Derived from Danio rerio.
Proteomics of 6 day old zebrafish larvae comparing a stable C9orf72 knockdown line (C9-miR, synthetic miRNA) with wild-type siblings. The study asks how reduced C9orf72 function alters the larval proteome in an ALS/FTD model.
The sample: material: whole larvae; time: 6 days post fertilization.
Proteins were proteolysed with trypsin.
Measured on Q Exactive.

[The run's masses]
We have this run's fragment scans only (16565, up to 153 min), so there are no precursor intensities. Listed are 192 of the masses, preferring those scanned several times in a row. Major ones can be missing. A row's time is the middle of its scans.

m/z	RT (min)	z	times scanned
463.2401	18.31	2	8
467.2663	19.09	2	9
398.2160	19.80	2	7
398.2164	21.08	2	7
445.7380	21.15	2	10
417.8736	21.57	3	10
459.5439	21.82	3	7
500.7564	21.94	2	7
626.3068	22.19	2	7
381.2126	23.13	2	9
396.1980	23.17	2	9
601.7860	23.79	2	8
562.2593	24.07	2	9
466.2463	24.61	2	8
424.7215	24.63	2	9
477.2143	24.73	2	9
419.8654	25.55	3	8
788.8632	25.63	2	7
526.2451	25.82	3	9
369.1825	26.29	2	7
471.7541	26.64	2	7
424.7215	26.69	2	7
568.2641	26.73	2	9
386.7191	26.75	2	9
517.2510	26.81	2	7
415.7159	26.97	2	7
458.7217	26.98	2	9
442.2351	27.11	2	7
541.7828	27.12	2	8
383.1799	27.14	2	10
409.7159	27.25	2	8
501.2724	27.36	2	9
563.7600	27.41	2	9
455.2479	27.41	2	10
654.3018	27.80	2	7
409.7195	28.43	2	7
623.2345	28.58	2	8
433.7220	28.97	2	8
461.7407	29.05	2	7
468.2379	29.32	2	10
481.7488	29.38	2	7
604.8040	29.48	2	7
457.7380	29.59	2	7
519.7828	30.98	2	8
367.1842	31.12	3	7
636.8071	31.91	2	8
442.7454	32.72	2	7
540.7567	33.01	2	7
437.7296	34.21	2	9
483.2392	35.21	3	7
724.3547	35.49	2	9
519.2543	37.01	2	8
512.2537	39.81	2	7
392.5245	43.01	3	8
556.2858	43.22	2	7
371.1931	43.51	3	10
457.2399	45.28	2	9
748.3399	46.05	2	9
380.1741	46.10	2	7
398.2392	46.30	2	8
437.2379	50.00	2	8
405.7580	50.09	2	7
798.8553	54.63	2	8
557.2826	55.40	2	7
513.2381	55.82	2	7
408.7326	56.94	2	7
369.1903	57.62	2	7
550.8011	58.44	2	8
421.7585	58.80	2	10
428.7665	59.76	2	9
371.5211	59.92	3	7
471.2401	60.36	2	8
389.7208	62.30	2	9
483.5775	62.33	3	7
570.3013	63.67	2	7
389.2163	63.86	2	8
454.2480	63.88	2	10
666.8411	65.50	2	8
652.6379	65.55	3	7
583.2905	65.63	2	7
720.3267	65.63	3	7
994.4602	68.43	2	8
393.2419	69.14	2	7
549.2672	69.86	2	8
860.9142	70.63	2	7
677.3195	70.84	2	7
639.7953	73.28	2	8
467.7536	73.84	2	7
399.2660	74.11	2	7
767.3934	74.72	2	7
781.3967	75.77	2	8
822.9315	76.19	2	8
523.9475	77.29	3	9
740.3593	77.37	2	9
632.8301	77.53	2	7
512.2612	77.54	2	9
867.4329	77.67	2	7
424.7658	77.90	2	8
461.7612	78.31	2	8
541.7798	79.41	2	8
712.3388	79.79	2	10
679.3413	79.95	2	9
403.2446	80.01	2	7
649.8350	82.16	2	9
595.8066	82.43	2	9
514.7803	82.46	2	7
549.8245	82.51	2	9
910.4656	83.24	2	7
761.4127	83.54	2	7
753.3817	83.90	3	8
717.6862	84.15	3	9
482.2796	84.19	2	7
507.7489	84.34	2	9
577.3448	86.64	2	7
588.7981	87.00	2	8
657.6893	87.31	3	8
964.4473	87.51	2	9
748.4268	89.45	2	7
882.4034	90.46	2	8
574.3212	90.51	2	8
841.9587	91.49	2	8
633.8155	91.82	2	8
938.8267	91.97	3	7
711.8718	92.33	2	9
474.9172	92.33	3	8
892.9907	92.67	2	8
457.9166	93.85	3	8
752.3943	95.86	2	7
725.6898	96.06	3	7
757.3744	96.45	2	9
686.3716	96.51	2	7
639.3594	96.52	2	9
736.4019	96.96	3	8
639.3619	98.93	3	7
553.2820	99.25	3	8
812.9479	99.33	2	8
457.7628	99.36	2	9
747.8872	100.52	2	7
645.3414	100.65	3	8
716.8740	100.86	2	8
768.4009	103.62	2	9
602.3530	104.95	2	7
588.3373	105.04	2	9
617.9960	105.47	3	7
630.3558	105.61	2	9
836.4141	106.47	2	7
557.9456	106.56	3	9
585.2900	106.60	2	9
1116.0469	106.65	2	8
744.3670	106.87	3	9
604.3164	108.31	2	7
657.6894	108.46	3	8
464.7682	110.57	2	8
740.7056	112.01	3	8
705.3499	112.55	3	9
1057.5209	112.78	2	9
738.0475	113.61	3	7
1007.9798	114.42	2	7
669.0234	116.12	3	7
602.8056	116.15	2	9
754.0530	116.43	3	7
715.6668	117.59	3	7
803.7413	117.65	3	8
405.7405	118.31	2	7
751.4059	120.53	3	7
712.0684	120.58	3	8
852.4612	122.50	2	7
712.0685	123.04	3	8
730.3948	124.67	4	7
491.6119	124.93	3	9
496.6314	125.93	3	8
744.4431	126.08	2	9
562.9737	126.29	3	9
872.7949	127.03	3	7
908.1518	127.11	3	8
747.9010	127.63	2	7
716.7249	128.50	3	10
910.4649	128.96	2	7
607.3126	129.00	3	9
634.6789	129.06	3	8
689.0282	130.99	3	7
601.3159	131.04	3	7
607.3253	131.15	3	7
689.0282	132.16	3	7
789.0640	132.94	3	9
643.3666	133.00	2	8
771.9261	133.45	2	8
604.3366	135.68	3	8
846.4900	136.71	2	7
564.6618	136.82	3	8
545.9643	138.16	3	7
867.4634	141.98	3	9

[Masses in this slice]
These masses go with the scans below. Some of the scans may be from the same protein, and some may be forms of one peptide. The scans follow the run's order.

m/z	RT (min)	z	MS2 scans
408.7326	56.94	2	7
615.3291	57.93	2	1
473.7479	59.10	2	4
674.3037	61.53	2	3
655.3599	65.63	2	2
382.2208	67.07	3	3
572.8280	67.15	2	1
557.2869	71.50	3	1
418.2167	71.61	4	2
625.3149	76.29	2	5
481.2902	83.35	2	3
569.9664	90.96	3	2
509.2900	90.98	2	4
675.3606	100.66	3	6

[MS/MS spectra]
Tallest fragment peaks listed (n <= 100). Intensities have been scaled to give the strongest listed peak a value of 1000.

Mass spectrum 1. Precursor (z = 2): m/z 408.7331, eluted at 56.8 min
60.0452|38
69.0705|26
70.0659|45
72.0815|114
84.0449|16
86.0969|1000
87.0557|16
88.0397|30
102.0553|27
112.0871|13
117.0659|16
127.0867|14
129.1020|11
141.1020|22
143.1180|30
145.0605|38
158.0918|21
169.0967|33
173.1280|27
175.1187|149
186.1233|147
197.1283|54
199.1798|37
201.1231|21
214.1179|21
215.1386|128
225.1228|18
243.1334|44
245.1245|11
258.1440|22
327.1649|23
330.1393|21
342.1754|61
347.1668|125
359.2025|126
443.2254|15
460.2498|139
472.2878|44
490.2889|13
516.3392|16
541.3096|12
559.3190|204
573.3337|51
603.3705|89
Matched peaks: 175.1187 (y1) | 359.2025 (y3) | 472.2878 (y4) | 559.3190 (y5) | 145.0605 (b2) | 258.1440 (b3) | 158.0918 (y1-NH3) | 245.1245 (y2-NH3) | 342.1754 (y3-NH3) | 541.3096 (y5-H2O) | 327.1649 (b4-H2O) | 60.0452 (a1) | 117.0659 (a2) | 173.1280 (internal-IS-CO) | 201.1231 (internal-IS) | 70.0659 (imm P) | 86.0969 (imm L/I) | 112.0871 (imm R-NH3)
Peptide: SGISLPSR
Estimated confidence: 0.99
From: Myomesin 2a (myom2a, E7EYE1)

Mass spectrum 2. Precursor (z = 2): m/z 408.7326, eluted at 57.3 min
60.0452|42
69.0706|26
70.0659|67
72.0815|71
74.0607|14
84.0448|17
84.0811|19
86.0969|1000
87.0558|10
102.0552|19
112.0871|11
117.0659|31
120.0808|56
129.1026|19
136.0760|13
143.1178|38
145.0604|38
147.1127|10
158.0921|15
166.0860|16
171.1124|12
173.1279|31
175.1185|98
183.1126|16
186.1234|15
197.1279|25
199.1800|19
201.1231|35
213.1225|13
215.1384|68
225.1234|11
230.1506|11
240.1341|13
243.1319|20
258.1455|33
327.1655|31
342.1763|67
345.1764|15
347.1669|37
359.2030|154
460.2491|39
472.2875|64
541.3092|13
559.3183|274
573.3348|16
The same precursor as scan 1 and at about the same time. The peaks in common include scan 1's b2, b3, y1, y3, y4 and y5.
Matched peaks: 175.1185 (y1) | 359.2030 (y3) | 472.2875 (y4) | 559.3183 (y5) | 145.0604 (b2) | 258.1455 (b3) | 345.1764 (b4) | 158.0921 (y1-NH3) | 342.1763 (y3-NH3) | 541.3092 (y5-H2O) | 240.1341 (b3-H2O) | 327.1655 (b4-H2O) | 60.0452 (a1) | 117.0659 (a2) | 230.1506 (a3) | 143.1178 (internal-GI-CO) | 171.1124 (internal-GI) | 173.1279 (internal-IS-CO) | 183.1126 (internal-IS-H2O) | 201.1231 (internal-IS) | 70.0659 (imm P) | 86.0969 (imm L/I) | 112.0871 (imm R-NH3)
Peptide: SGISLPSR
Estimated confidence: 0.99
From: Myomesin 2a (myom2a, E7EYE1)

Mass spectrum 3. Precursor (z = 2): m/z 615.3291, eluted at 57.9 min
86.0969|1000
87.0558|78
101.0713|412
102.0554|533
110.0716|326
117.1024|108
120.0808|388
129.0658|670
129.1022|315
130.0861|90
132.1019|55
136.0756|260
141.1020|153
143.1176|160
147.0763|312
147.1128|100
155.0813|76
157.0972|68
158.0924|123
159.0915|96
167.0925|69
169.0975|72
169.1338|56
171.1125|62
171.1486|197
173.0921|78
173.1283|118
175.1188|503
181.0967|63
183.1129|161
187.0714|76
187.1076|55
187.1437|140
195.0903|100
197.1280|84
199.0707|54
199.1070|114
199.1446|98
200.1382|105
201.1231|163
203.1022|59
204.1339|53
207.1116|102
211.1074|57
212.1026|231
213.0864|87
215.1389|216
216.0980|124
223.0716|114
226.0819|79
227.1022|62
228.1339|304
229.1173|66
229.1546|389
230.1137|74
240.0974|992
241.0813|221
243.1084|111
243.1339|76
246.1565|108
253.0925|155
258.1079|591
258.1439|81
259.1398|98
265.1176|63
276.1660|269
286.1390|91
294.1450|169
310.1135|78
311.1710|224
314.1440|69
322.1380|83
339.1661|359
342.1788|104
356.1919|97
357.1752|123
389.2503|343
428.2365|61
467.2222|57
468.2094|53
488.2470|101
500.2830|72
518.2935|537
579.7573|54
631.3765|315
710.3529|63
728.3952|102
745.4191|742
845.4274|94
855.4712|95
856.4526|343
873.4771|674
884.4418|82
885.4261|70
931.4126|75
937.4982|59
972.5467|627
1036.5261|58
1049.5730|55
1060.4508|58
Matched peaks: 175.1188 (y1) | 276.1660 (y2) | 389.2503 (y3) | 518.2935 (y4) | 631.3765 (y5) | 745.4191 (y6) | 873.4771 (y7) | 972.5467 (y8) | 258.1079 (b2) | 357.1752 (b3) | 158.0924 (y1-NH3) | 259.1398 (y2-NH3) | 500.2830 (y4-H2O) | 728.3952 (y6-NH3) | 855.4712 (y7-H2O) | 856.4526 (y7-NH3) | 428.2365 (y7-H2O++) | 240.0974 (b2-H2O) | 241.0813 (b2-NH3) | 339.1661 (b3-H2O) | 467.2222 (b4-H2O) | 468.2094 (b4-NH3) | 102.0554 (a1) | 230.1137 (a2) | 187.1437 (internal-IT-CO) | 197.1280 (internal-IT-H2O) | 200.1382 (internal-QV-CO) | 215.1389 (internal-IT) | 228.1339 (internal-QV) | 243.1084 (internal-QN) | 243.1339 (internal-IE) | 342.1788 (internal-VQN) | 356.1919 (internal-QVQ) | 86.0969 (imm L/I) | 87.0558 (imm N) | 101.0713 (imm Q)
Peptide: EQVQNIEITR
Estimated confidence: 0.99
From: Myomesin 2a (myom2a, E7EYE1)

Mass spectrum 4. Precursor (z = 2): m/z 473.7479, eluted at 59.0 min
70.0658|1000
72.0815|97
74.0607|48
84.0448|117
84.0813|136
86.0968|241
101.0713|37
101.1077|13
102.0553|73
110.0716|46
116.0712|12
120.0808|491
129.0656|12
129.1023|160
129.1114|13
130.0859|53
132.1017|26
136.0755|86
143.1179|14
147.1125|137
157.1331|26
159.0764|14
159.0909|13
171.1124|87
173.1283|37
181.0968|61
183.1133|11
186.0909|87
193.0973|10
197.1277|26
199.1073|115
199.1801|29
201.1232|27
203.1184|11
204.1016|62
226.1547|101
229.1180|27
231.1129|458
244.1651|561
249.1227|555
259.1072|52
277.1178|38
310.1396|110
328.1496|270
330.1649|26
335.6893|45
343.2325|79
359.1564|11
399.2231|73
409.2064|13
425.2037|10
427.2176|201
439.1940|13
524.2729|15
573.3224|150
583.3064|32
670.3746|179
Matched peaks: 147.1125 (y1) | 244.1651 (y2) | 343.2325 (y3) | 573.3224 (y5) | 670.3746 (y6) | 335.6893 (y6++) | 277.1178 (b2) | 129.1023 (y1-H2O) | 130.0859 (y1-NH3) | 226.1547 (y2-H2O) | 259.1072 (b2-H2O) | 102.0553 (a1) | 249.1227 (a2) | 171.1124 (internal-PT-CO) | 181.0968 (internal-PT-H2O) | 197.1277 (internal-VP) | 199.1073 (internal-PT) | 201.1232 (internal-EV-CO) | 229.1180 (internal-EV) | 310.1396 (internal-PTE-H2O) | 328.1496 (internal-PTE) | 330.1649 (internal-TEV) | 427.2176 (internal-PTEV) | 524.2729 (internal-PTEVP) | 70.0658 (imm P) | 72.0815 (imm V) | 74.0607 (imm T) | 84.0448 (imm E-H2O) | 84.0813 (imm K-NH3) | 101.1077 (imm K) | 120.0808 (imm F)
Peptide: EFPTEVPK
Estimated confidence: 0.75
From: Myomesin 2a (myom2a, E7EYE1), if the peptide is right

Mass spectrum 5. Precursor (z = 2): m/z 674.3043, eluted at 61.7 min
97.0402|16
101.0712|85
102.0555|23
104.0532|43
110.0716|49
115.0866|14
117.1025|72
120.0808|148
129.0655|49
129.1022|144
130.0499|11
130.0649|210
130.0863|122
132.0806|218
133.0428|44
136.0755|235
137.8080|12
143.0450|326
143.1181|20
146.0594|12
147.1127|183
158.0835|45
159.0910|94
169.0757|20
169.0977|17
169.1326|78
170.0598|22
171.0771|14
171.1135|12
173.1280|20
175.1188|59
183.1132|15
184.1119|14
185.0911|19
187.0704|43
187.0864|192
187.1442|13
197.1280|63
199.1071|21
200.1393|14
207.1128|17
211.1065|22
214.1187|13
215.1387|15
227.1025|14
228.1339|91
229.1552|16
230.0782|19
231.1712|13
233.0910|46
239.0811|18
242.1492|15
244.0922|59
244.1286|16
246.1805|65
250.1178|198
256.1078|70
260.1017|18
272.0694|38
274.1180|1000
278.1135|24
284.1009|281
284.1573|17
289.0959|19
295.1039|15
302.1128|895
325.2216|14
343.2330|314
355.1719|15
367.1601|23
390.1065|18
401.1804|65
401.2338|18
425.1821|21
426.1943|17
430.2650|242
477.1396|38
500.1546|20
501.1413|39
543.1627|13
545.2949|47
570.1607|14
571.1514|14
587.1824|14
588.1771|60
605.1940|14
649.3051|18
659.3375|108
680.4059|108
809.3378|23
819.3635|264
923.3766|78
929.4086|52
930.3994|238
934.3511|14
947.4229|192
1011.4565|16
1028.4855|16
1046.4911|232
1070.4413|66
Matched peaks: 147.1127 (y1) | 246.1805 (y2) | 343.2330 (y3) | 430.2650 (y4) | 545.2949 (y5) | 659.3375 (y6) | 819.3635 (y7) | 947.4229 (y8) | 1046.4911 (y9) | 302.1128 (b2) | 401.1804 (b3) | 129.1022 (y1-H2O) | 130.0863 (y1-NH3) | 229.1552 (y2-NH3) | 325.2216 (y3-H2O) | 929.4086 (y8-H2O) | 930.3994 (y8-NH3) | 1028.4855 (y9-H2O) | 284.1009 (b2-H2O) | 274.1180 (a2) | 169.1326 (internal-PV-CO) | 185.0911 (internal-SP) | 197.1280 (internal-PV) | 200.1393 (internal-VQ-CO) | 228.1339 (internal-VQ) | 230.0782 (internal-ND) | 284.1573 (internal-SPV) | 289.0959 (internal-QC[Carbamidomethyl]) | 390.1065 (internal-C[Carbamidomethyl]ND) | 477.1396 (internal-C[Carbamidomethyl]NDS) | 101.0712 (imm Q) | 133.0428 (imm C(cam)) | 159.0910 (imm W)
Peptide: DWVQC[Carbamidomethyl]NDSPVK
Estimated confidence: 0.99
From: Myomesin 2a (myom2a, E7EYE1)

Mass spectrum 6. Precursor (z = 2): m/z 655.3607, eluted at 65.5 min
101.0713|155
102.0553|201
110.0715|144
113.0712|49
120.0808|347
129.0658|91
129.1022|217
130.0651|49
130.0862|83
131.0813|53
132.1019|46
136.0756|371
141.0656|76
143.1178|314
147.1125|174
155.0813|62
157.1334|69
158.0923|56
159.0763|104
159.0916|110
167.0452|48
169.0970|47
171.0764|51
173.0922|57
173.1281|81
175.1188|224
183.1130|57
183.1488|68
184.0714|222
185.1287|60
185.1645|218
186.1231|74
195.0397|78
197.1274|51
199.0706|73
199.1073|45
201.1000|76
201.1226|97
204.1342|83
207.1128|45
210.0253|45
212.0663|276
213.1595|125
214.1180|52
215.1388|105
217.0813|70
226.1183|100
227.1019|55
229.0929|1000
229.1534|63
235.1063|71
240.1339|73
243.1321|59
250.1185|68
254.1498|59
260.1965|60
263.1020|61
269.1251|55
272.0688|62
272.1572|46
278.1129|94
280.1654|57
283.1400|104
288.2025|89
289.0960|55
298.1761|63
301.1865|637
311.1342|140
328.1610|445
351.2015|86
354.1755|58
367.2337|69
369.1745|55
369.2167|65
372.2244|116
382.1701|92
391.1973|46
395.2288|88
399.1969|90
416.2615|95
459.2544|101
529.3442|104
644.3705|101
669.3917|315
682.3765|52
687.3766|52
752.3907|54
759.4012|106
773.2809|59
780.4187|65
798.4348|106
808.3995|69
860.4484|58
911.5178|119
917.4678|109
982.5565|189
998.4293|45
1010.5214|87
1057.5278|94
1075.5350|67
Matched peaks: 147.1125 (y1) | 204.1342 (y2) | 301.1865 (y3) | 372.2244 (y4) | 459.2544 (y5) | 669.3917 (y7) | 798.4348 (y8) | 911.5178 (y9) | 982.5565 (y10) | 229.0929 (b2) | 328.1610 (b3) | 399.1969 (b4) | 129.1022 (y1-H2O) | 130.0862 (y1-NH3) | 186.1231 (y2-H2O) | 780.4187 (y8-H2O) | 212.0663 (b2-NH3) | 311.1342 (b3-NH3) | 382.1701 (b4-NH3) | 201.1000 (a2) | 226.1183 (internal-APG) | 280.1654 (internal-PLS-H2O) | 298.1761 (internal-PLS) | 102.0553 (imm E)
Peptide: NNVAIEPLSAPGK
Estimated confidence: 0.99
From: Myomesin 2a (myom2a, E7EYE1)

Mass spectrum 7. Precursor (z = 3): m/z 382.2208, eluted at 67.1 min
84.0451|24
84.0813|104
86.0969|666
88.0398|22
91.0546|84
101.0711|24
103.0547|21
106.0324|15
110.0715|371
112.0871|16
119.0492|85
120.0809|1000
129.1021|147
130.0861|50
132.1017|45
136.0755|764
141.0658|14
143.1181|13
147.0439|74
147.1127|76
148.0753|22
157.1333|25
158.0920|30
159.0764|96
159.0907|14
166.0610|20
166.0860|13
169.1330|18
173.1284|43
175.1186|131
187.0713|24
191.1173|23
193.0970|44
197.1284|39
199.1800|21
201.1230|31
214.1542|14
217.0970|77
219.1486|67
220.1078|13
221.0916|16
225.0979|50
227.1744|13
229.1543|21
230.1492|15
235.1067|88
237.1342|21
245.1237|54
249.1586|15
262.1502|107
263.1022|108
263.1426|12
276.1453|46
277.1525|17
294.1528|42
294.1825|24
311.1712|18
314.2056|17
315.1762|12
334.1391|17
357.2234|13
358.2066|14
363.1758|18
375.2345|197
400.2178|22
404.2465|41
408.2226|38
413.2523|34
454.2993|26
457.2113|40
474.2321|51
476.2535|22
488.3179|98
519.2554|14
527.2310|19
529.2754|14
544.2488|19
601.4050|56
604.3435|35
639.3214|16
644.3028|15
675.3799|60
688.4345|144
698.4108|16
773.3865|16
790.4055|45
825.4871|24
Matched peaks: 175.1186 (y1) | 262.1502 (y2) | 375.2345 (y3) | 488.3179 (y4) | 601.4050 (y5) | 688.4345 (y6) | 825.4871 (y7) | 413.2523 (y7++) | 221.0916 (b2) | 544.2488 (b5) | 158.0920 (y1-NH3) | 245.1237 (y2-NH3) | 357.2234 (y3-H2O) | 358.2066 (y3-NH3) | 404.2465 (y7-H2O++) | 220.1078 (b4-H2O++) | 639.3214 (b6-H2O) | 193.0970 (a2) | 173.1284 (internal-SL-CO) | 199.1800 (internal-LI-CO) | 201.1230 (internal-SL) | 225.0979 (internal-HS) | 227.1744 (internal-LI) | 237.1342 (internal-VH) | 294.1528 (internal-GVH) | 314.2056 (internal-SLI) | 86.0969 (imm L/I) | 110.0715 (imm H) | 112.0871 (imm R-NH3) | 136.0755 (imm Y)
Peptide: YGVHSLIISR
Estimated confidence: 0.99
From: Myomesin 2a (myom2a, E7EYE1)

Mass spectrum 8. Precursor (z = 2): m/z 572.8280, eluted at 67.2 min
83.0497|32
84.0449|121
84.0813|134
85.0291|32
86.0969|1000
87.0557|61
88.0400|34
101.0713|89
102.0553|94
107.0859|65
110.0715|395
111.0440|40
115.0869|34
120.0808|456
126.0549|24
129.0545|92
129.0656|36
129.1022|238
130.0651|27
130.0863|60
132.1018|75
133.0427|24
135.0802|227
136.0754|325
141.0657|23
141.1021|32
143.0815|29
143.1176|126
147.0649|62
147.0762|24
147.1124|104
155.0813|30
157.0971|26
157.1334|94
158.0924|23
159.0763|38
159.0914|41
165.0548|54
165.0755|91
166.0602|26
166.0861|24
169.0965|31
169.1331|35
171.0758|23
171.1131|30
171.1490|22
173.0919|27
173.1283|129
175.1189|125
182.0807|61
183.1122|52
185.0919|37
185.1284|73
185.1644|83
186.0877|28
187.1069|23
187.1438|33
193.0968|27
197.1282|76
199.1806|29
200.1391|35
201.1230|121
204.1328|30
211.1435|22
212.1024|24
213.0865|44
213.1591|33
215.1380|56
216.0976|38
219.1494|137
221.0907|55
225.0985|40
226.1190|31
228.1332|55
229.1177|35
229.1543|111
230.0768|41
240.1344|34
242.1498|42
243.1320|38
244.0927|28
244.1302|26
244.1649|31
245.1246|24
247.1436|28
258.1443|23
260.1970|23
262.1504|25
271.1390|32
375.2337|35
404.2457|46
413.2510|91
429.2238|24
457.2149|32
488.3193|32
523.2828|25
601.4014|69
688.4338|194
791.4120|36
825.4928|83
The same neutral mass as scan 7, in a different charge state and at about the same time. Recurring here: that scan's y1, y2, y3, y4, y5, y6, y7 and y7++.
Matched peaks: 175.1189 (y1) | 262.1504 (y2) | 375.2337 (y3) | 488.3193 (y4) | 601.4014 (y5) | 688.4338 (y6) | 825.4928 (y7) | 413.2510 (y7++) | 221.0907 (b2) | 457.2149 (b4) | 158.0924 (y1-NH3) | 245.1246 (y2-NH3) | 404.2457 (y7-H2O++) | 193.0968 (a2) | 429.2238 (a4) | 86.0969 (imm L/I) | 110.0715 (imm H) | 136.0754 (imm Y)
Peptide: YGVHSLIISR
Estimated confidence: 0.99
From: Myomesin 2a (myom2a, E7EYE1)

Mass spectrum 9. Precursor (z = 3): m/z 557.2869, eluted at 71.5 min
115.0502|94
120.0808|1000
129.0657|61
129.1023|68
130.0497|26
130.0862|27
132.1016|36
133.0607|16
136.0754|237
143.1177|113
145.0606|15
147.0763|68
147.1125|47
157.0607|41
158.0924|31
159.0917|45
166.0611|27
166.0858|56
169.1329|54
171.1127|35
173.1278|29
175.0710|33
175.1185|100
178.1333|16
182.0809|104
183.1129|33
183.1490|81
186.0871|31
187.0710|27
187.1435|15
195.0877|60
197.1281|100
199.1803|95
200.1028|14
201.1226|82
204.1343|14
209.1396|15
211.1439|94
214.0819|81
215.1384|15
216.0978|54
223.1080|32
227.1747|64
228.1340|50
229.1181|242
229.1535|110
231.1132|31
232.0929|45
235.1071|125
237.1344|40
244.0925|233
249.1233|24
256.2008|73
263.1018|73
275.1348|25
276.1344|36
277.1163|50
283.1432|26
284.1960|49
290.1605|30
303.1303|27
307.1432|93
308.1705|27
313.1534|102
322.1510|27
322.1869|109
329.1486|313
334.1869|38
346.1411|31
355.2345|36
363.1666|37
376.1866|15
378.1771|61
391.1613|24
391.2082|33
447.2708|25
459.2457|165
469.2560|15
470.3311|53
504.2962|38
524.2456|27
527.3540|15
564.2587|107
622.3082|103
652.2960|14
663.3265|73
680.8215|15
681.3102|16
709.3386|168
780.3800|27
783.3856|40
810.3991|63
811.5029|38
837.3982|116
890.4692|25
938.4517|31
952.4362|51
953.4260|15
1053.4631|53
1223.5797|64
Matched peaks: 175.1185 (y1) | 322.1869 (y2) | 459.2457 (y3) | 622.3082 (y4) | 709.3386 (y5) | 780.3800 (y6) | 837.3982 (y7) | 1223.5797 (y11) | 680.8215 (y12++) | 211.1439 (b2) | 447.2708 (b4) | 504.2962 (b5) | 890.4692 (b9) | 158.0924 (y1-NH3) | 183.1490 (a2) | 216.0978 (internal-GAS) | 244.0925 (internal-DGA) | 308.1705 (internal-HGL) | 334.1869 (internal-PVH) | 391.2082 (internal-PVHG) | 120.0808 (imm F) | 136.0754 (imm Y)
Peptide: LPVHGLTDGASYHFR
Estimated confidence: 0.99
From: Myomesin 2a (myom2a, E7EYE1)

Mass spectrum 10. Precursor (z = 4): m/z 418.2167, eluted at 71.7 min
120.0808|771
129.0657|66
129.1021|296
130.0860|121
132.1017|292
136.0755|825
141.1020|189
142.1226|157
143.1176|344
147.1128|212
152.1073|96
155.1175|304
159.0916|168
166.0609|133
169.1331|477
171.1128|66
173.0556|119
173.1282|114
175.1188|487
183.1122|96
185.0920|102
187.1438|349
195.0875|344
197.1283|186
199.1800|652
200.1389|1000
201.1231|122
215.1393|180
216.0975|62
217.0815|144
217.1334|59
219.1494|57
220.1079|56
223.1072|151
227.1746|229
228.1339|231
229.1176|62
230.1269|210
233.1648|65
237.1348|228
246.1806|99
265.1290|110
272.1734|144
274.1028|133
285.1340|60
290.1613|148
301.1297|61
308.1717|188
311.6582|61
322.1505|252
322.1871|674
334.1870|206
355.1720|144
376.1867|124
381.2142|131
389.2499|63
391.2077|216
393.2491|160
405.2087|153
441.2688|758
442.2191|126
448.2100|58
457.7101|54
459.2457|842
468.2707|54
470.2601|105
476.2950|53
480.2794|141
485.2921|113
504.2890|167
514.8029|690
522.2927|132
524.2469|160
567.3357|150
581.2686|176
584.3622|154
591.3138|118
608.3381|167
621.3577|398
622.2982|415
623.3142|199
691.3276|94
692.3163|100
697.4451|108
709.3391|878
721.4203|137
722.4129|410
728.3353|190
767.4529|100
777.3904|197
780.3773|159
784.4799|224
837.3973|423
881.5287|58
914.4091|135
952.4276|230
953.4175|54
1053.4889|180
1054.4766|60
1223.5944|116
Same neutral mass as scan 9, at another charge and at about the same time. The peaks in common include that scan's b5, y1, y2, y3, y5, y6, y7 and y11.
Matched peaks: 175.1188 (y1) | 322.1871 (y2) | 459.2457 (y3) | 230.1269 (y3++) | 311.6582 (y4++) | 709.3391 (y5) | 355.1720 (y5++) | 780.3773 (y6) | 837.3973 (y7) | 952.4276 (y8) | 1223.5944 (y11) | 504.2890 (b5) | 442.2191 (y3-NH3) | 691.3276 (y5-H2O) | 692.3163 (y5-NH3) | 476.2950 (a5) | 216.0975 (internal-GAS) | 274.1028 (internal-TDG) | 308.1717 (internal-HGL) | 334.1870 (internal-PVH) | 391.2077 (internal-PVHG) | 120.0808 (imm F) | 136.0755 (imm Y)
Peptide: LPVHGLTDGASYHFR
Estimated confidence: 0.99
From: Myomesin 2a (myom2a, E7EYE1)

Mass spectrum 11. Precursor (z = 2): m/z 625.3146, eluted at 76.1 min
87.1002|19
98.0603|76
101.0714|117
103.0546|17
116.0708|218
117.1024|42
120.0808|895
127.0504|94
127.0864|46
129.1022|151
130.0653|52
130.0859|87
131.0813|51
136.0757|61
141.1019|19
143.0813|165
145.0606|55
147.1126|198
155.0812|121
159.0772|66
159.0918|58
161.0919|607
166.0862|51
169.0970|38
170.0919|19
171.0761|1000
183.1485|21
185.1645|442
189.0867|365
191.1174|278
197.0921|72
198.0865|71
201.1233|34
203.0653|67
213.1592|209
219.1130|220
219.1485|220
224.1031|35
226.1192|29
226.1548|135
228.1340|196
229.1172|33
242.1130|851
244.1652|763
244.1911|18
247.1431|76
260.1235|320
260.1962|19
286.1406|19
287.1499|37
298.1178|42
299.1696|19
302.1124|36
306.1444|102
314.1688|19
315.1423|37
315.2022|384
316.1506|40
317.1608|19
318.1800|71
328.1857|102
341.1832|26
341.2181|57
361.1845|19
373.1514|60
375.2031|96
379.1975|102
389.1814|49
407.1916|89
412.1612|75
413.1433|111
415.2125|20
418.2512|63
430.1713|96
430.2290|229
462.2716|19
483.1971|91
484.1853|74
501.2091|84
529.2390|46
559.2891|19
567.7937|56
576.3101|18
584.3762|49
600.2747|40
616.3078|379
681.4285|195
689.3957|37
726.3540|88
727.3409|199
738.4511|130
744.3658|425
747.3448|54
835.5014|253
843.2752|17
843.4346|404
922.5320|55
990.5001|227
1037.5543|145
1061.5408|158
Matched peaks: 147.1126 (y1) | 244.1652 (y2) | 315.2022 (y3) | 430.2290 (y4) | 616.3078 (y5) | 744.3658 (y6) | 843.4346 (y7) | 990.5001 (y8) | 1061.5408 (y9) | 189.0867 (b2) | 260.1235 (b3) | 407.1916 (b4) | 129.1022 (y1-H2O) | 130.0859 (y1-NH3) | 226.1548 (y2-H2O) | 726.3540 (y6-H2O) | 727.3409 (y6-NH3) | 171.0761 (b2-H2O) | 242.1130 (b3-H2O) | 389.1814 (b4-H2O) | 161.0919 (a2) | 379.1975 (a4) | 131.0813 (internal-SA-CO) | 141.1019 (internal-AP-CO) | 159.0772 (internal-SA) | 169.0970 (internal-AP) | 191.1174 (internal-AF-CO) | 219.1130 (internal-AF) | 219.1485 (internal-FV-CO) | 228.1340 (internal-VQ) | 247.1431 (internal-FV) | 287.1499 (internal-QW-CO) | 302.1124 (internal-WD) | 306.1444 (internal-SAF) | 315.1423 (internal-QW) | 318.1800 (internal-AFV) | 373.1514 (internal-WDA) | 375.2031 (internal-FVQ) | 430.1713 (internal-QWD) | 501.2091 (internal-QWDA) | 529.2390 (internal-VQWD) | 101.0714 (imm Q) | 120.0808 (imm F) | 159.0918 (imm W)
Peptide: TSAFVQWDAPK
Estimated confidence: 0.99
From: Myomesin 2a (myom2a, E7EYE1)
Probable co-eluting peptide: VLDSPGPPLNLK (2+), giving 213.1592 (b2) | 260.1962 (y2) | 328.1857 (b3) | 584.3762 (y5) | 681.4285 (y6) | 738.4511 (y7) | 835.5014 (y8) | 922.5320 (y9) | 1037.5543 (y10)

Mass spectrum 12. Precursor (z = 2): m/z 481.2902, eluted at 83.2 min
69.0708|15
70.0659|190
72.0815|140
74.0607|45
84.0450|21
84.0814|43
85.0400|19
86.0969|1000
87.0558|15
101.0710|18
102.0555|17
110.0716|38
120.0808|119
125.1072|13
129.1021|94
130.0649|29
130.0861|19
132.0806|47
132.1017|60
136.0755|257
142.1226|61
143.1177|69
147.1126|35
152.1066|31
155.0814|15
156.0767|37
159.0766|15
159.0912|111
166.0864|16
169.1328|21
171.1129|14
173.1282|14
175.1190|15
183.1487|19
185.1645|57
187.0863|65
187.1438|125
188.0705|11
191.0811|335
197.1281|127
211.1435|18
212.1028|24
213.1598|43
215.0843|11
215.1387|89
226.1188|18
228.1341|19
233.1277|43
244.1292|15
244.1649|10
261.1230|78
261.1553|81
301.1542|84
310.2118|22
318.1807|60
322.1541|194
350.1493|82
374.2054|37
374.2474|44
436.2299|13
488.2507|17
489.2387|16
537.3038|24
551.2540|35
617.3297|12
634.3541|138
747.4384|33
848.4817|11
Matched peaks: 147.1126 (y1) | 261.1553 (y2) | 537.3038 (y4) | 634.3541 (y5) | 747.4384 (y6) | 848.4817 (y7) | 215.1387 (b2) | 129.1021 (y1-H2O) | 130.0861 (y1-NH3) | 244.1292 (y2-NH3) | 617.3297 (y5-NH3) | 197.1281 (b2-H2O) | 310.2118 (b3-H2O) | 187.1438 (a2) | 183.1487 (internal-LP-CO) | 211.1435 (internal-LP) | 228.1341 (internal-LN) | 233.1277 (internal-PY-CO) | 261.1230 (internal-PY) | 374.2054 (internal-LPY) | 488.2507 (internal-PYLN) | 70.0659 (imm P) | 74.0607 (imm T) | 84.0814 (imm K-NH3) | 86.0969 (imm L/I) | 87.0558 (imm N) | 136.0755 (imm Y)
Peptide: LTLPYLNK
Estimated confidence: 0.99
From: Myomesin 2a (myom2a, E7EYE1)

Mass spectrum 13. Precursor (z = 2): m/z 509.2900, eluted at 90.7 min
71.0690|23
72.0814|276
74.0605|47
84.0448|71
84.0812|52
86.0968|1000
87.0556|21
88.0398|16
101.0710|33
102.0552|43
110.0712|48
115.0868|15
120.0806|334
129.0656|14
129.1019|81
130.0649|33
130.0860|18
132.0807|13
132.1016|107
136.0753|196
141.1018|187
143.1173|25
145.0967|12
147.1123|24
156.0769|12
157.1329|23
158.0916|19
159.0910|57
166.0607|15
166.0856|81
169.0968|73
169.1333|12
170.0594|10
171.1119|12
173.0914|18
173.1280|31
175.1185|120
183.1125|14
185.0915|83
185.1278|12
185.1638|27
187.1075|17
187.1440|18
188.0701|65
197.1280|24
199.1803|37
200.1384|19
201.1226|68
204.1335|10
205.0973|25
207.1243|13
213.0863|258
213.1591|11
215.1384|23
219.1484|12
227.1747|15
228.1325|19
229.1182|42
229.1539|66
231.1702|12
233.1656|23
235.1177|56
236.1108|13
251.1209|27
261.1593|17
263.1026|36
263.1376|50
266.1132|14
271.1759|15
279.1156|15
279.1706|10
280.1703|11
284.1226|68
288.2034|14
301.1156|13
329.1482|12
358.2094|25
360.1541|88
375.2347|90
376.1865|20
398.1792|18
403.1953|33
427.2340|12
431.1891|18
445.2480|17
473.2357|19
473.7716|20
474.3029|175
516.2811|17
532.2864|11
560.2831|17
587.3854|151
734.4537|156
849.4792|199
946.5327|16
Matched peaks: 175.1185 (y1) | 288.2034 (y2) | 375.2347 (y3) | 474.3029 (y4) | 587.3854 (y5) | 734.4537 (y6) | 849.4792 (y7) | 946.5327 (y8) | 473.7716 (y8++) | 169.0968 (b2) | 284.1226 (b3) | 431.1891 (b4) | 158.0916 (y1-NH3) | 271.1759 (y2-NH3) | 358.2094 (y3-NH3) | 266.1132 (b3-H2O) | 141.1018 (a2) | 403.1953 (a4) | 173.1280 (internal-SL-CO) | 183.1125 (internal-SL-H2O) | 185.0915 (internal-PD-CO) | 185.1638 (internal-LV-CO) | 187.1075 (internal-VS) | 201.1226 (internal-SL) | 213.0863 (internal-PD) | 213.1591 (internal-LV) | 233.1656 (internal-FL-CO) | 261.1593 (internal-FL) | 263.1026 (internal-DF) | 360.1541 (internal-PDF) | 376.1865 (internal-DFL) | 473.2357 (internal-PDFL) | 72.0814 (imm V) | 86.0968 (imm L/I) | 88.0398 (imm D) | 120.0806 (imm F)
Peptide: APDFLVSLR
Estimated confidence: 0.99
From: Myomesin 2a (myom2a, E7EYE1)

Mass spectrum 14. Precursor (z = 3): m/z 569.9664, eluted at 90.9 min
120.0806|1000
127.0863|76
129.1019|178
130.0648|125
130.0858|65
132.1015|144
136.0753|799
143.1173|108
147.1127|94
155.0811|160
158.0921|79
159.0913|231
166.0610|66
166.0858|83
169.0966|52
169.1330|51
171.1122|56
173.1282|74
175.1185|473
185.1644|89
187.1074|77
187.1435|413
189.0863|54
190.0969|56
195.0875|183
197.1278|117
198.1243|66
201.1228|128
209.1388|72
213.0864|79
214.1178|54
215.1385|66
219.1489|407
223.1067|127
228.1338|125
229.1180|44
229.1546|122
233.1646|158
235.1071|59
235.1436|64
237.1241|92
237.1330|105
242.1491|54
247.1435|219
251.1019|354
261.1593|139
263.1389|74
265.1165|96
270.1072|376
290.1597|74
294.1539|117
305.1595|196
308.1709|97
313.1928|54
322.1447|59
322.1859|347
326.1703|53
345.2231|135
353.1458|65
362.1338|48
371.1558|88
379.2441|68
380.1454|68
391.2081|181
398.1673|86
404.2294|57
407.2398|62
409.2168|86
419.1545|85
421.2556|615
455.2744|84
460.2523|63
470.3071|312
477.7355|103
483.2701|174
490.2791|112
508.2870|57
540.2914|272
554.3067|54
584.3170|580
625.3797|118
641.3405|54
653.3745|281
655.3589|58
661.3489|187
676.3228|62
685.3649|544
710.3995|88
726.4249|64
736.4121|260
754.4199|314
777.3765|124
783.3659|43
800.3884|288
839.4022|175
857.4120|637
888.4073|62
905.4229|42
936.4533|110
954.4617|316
Matched peaks: 175.1185 (y1) | 322.1859 (y2) | 421.2556 (y3) | 584.3170 (y4) | 685.3649 (y5) | 800.3884 (y6) | 857.4120 (y7) | 954.4617 (y8) | 477.7355 (y8++) | 247.1435 (b2) | 483.2701 (b4) | 540.2914 (b5) | 653.3745 (b6) | 754.4199 (b7) | 158.0921 (y1-NH3) | 305.1595 (y2-NH3) | 404.2294 (y3-NH3) | 783.3659 (y6-NH3) | 839.4022 (y7-H2O) | 936.4533 (y8-H2O) | 736.4121 (b7-H2O) | 219.1489 (a2) | 455.2744 (a4) | 625.3797 (a6) | 726.4249 (a7) | 127.0863 (internal-PG-CO) | 143.1173 (internal-GL-CO) | 155.0811 (internal-PG) | 171.1122 (internal-GL) | 187.1435 (internal-LT-CO) | 195.0875 (internal-HG) | 197.1278 (internal-LT-H2O) | 209.1388 (internal-VH-CO) | 215.1385 (internal-LT) | 235.1436 (internal-YV-CO) | 237.1241 (internal-TY-CO) | 237.1330 (internal-VH) | 263.1389 (internal-YV) | 265.1165 (internal-TY) | 270.1072 (internal-PGD) | 294.1539 (internal-VHG) | 308.1709 (internal-HGL) | 362.1338 (internal-DTY-H2O) | 371.1558 (internal-TPGD) | 380.1454 (internal-DTY) | 407.2398 (internal-VHGL) | 409.2168 (internal-HGLT) | 120.0806 (imm F) | 136.0753 (imm Y)
Peptide: FVVHGLTPGDTYVFR
Estimated confidence: 0.99
From: Myomesin 2a (myom2a, E7EYE1)
Probable co-eluting peptide: LFVGGLNVQTTDDGLR (3+), giving 261.1593 (b2) | 345.2231 (y3) | 460.2523 (y4) | 676.3228 (y6) | 777.3765 (y7) | 905.4229 (y8)

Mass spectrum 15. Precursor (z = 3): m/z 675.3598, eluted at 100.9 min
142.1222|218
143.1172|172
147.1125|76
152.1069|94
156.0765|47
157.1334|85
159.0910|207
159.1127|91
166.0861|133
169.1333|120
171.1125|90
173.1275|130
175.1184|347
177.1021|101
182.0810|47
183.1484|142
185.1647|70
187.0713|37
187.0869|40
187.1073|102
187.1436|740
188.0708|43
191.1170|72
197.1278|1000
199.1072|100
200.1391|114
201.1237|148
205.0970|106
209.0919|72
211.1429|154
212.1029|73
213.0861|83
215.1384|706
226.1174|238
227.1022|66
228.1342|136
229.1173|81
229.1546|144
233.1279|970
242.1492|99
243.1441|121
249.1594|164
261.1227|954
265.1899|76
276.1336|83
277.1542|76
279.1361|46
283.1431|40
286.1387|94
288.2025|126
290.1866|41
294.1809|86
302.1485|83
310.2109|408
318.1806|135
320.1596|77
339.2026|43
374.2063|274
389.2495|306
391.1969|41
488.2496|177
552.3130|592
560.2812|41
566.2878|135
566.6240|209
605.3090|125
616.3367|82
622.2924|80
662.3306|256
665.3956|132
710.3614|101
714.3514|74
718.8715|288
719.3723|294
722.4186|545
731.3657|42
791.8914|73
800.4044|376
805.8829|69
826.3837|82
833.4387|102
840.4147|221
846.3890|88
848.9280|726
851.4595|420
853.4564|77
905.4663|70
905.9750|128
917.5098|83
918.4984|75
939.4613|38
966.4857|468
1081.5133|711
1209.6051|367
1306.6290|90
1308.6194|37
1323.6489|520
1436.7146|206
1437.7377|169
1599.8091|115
Against scan 12, the neutral mass is about 1062.49 Da heavier. Recurring here: scan 12's b2. Moved by the same mass: that scan's y1 to 1209.6051 (y10 here), y2 to 1323.6489 (y11 here), y4 to 1599.8091 (y13 here).
Matched peaks: 175.1184 (y1) | 288.2025 (y2) | 389.2495 (y3) | 552.3130 (y4) | 665.3956 (y5) | 722.4186 (y6) | 851.4595 (y7) | 966.4857 (y8) | 1081.5133 (y9) | 1209.6051 (y10) | 605.3090 (y10++) | 1323.6489 (y11) | 662.3306 (y11++) | 718.8715 (y12++) | 1599.8091 (y13) | 800.4044 (y13++) | 848.9280 (y14++) | 566.2878 (y14+++) | 905.4663 (y15++) | 215.1384 (b2) | 1306.6290 (y11-NH3) | 710.3614 (y12-NH3++) | 791.8914 (y13-NH3++) | 840.4147 (y14-NH3++) | 197.1278 (b2-H2O) | 310.2109 (b3-H2O) | 187.1436 (a2) | 143.1172 (internal-GL-CO) | 171.1125 (internal-GL) | 183.1484 (internal-LP-CO) | 187.0713 (internal-EG) | 200.1391 (internal-LN-CO) | 211.1429 (internal-LP) | 228.1342 (internal-LN) | 233.1279 (internal-PY-CO) | 243.1441 (internal-NK) | 249.1594 (internal-YL-CO) | 261.1227 (internal-PY) | 277.1542 (internal-YL) | 374.2063 (internal-LPY) | 391.1969 (internal-YLN) | 488.2496 (internal-PYLN) | 731.3657 (internal-PYLNKD) | 566.6240 (y14+++ iso1) | 719.3723 (y12++ iso1) | 905.9750 (y15++ iso1)
Peptide: LTLPYLNKDDEGLYTLR
Estimated confidence: 0.99
From: Myomesin 2a (myom2a, E7EYE1)

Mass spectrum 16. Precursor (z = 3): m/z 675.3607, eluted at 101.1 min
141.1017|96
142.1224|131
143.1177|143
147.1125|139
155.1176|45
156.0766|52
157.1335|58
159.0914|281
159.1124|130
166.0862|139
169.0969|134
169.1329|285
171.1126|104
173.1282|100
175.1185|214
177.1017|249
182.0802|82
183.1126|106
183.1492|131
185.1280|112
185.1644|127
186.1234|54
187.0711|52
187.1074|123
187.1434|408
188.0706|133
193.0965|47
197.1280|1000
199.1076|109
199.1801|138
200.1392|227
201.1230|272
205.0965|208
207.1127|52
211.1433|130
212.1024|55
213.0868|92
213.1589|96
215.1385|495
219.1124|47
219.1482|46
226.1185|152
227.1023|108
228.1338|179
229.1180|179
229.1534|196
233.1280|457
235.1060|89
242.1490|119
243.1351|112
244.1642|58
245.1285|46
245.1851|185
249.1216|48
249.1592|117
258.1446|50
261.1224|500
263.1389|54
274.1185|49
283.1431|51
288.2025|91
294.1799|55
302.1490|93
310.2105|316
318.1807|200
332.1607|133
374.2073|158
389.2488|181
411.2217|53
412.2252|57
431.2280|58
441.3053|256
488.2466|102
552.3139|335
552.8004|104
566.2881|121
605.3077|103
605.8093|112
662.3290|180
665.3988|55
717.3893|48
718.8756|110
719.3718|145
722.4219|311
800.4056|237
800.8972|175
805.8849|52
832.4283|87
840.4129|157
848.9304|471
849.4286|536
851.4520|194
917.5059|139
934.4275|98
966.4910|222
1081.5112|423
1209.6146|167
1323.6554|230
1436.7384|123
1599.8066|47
Same precursor as scan 15 and at about the same time. Recurring here: that scan's y10++, y11, y11++, y12++, y13, y13++, y14++ and y14+++.
Matched peaks: 175.1185 (y1) | 288.2025 (y2) | 389.2488 (y3) | 552.3139 (y4) | 665.3988 (y5) | 722.4219 (y6) | 851.4520 (y7) | 966.4910 (y8) | 1081.5112 (y9) | 1209.6146 (y10) | 605.3077 (y10++) | 1323.6554 (y11) | 662.3290 (y11++) | 1436.7384 (y12) | 718.8756 (y12++) | 1599.8066 (y13) | 800.4056 (y13++) | 848.9304 (y14++) | 566.2881 (y14+++) | 215.1385 (b2) | 186.1234 (y3-H2O++) | 840.4129 (y14-NH3++) | 197.1280 (b2-H2O) | 310.2105 (b3-H2O) | 187.1434 (a2) | 374.2073 (internal-LPY) | 488.2466 (internal-PYLN) | 605.8093 (y10++ iso1) | 719.3718 (y12++ iso1) | 849.4286 (y14++ iso1)
Peptide: LTLPYLNKDDEGLYTLR
Estimated confidence: 0.99
From: Myomesin 2a (myom2a, E7EYE1)

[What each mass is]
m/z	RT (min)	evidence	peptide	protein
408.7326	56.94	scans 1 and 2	SGISLPSR	myom2a
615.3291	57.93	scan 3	EQVQNIEITR	myom2a
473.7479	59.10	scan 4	EFPTEVPK (uncertain)	myom2a, if the peptide is right
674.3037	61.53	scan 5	DWVQC[Carbamidomethyl]NDSPVK	myom2a
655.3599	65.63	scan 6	NNVAIEPLSAPGK	myom2a
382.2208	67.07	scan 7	YGVHSLIISR	myom2a
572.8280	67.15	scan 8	YGVHSLIISR	myom2a
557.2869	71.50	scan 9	LPVHGLTDGASYHFR	myom2a
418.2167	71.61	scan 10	LPVHGLTDGASYHFR	myom2a
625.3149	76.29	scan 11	TSAFVQWDAPK	myom2a
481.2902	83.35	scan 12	LTLPYLNK	myom2a
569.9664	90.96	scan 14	FVVHGLTPGDTYVFR	myom2a
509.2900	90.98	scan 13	APDFLVSLR	myom2a
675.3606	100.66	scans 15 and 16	LTLPYLNKDDEGLYTLR	myom2a

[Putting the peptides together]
- Scans 1, 2, 3, 5, 6, 7, 8, 9, 10, 11, 12, 13, 14, 15 and 16: 11 peptides of Myomesin 2a (myom2a, E7EYE1). These scans cover residues 93-102, 121-129, 158-170, 177-186, 304-320, 392-402, 406-420, 427-434, 595-605 and 638-652 of its 1501 residues. Scan 4 may belong here too.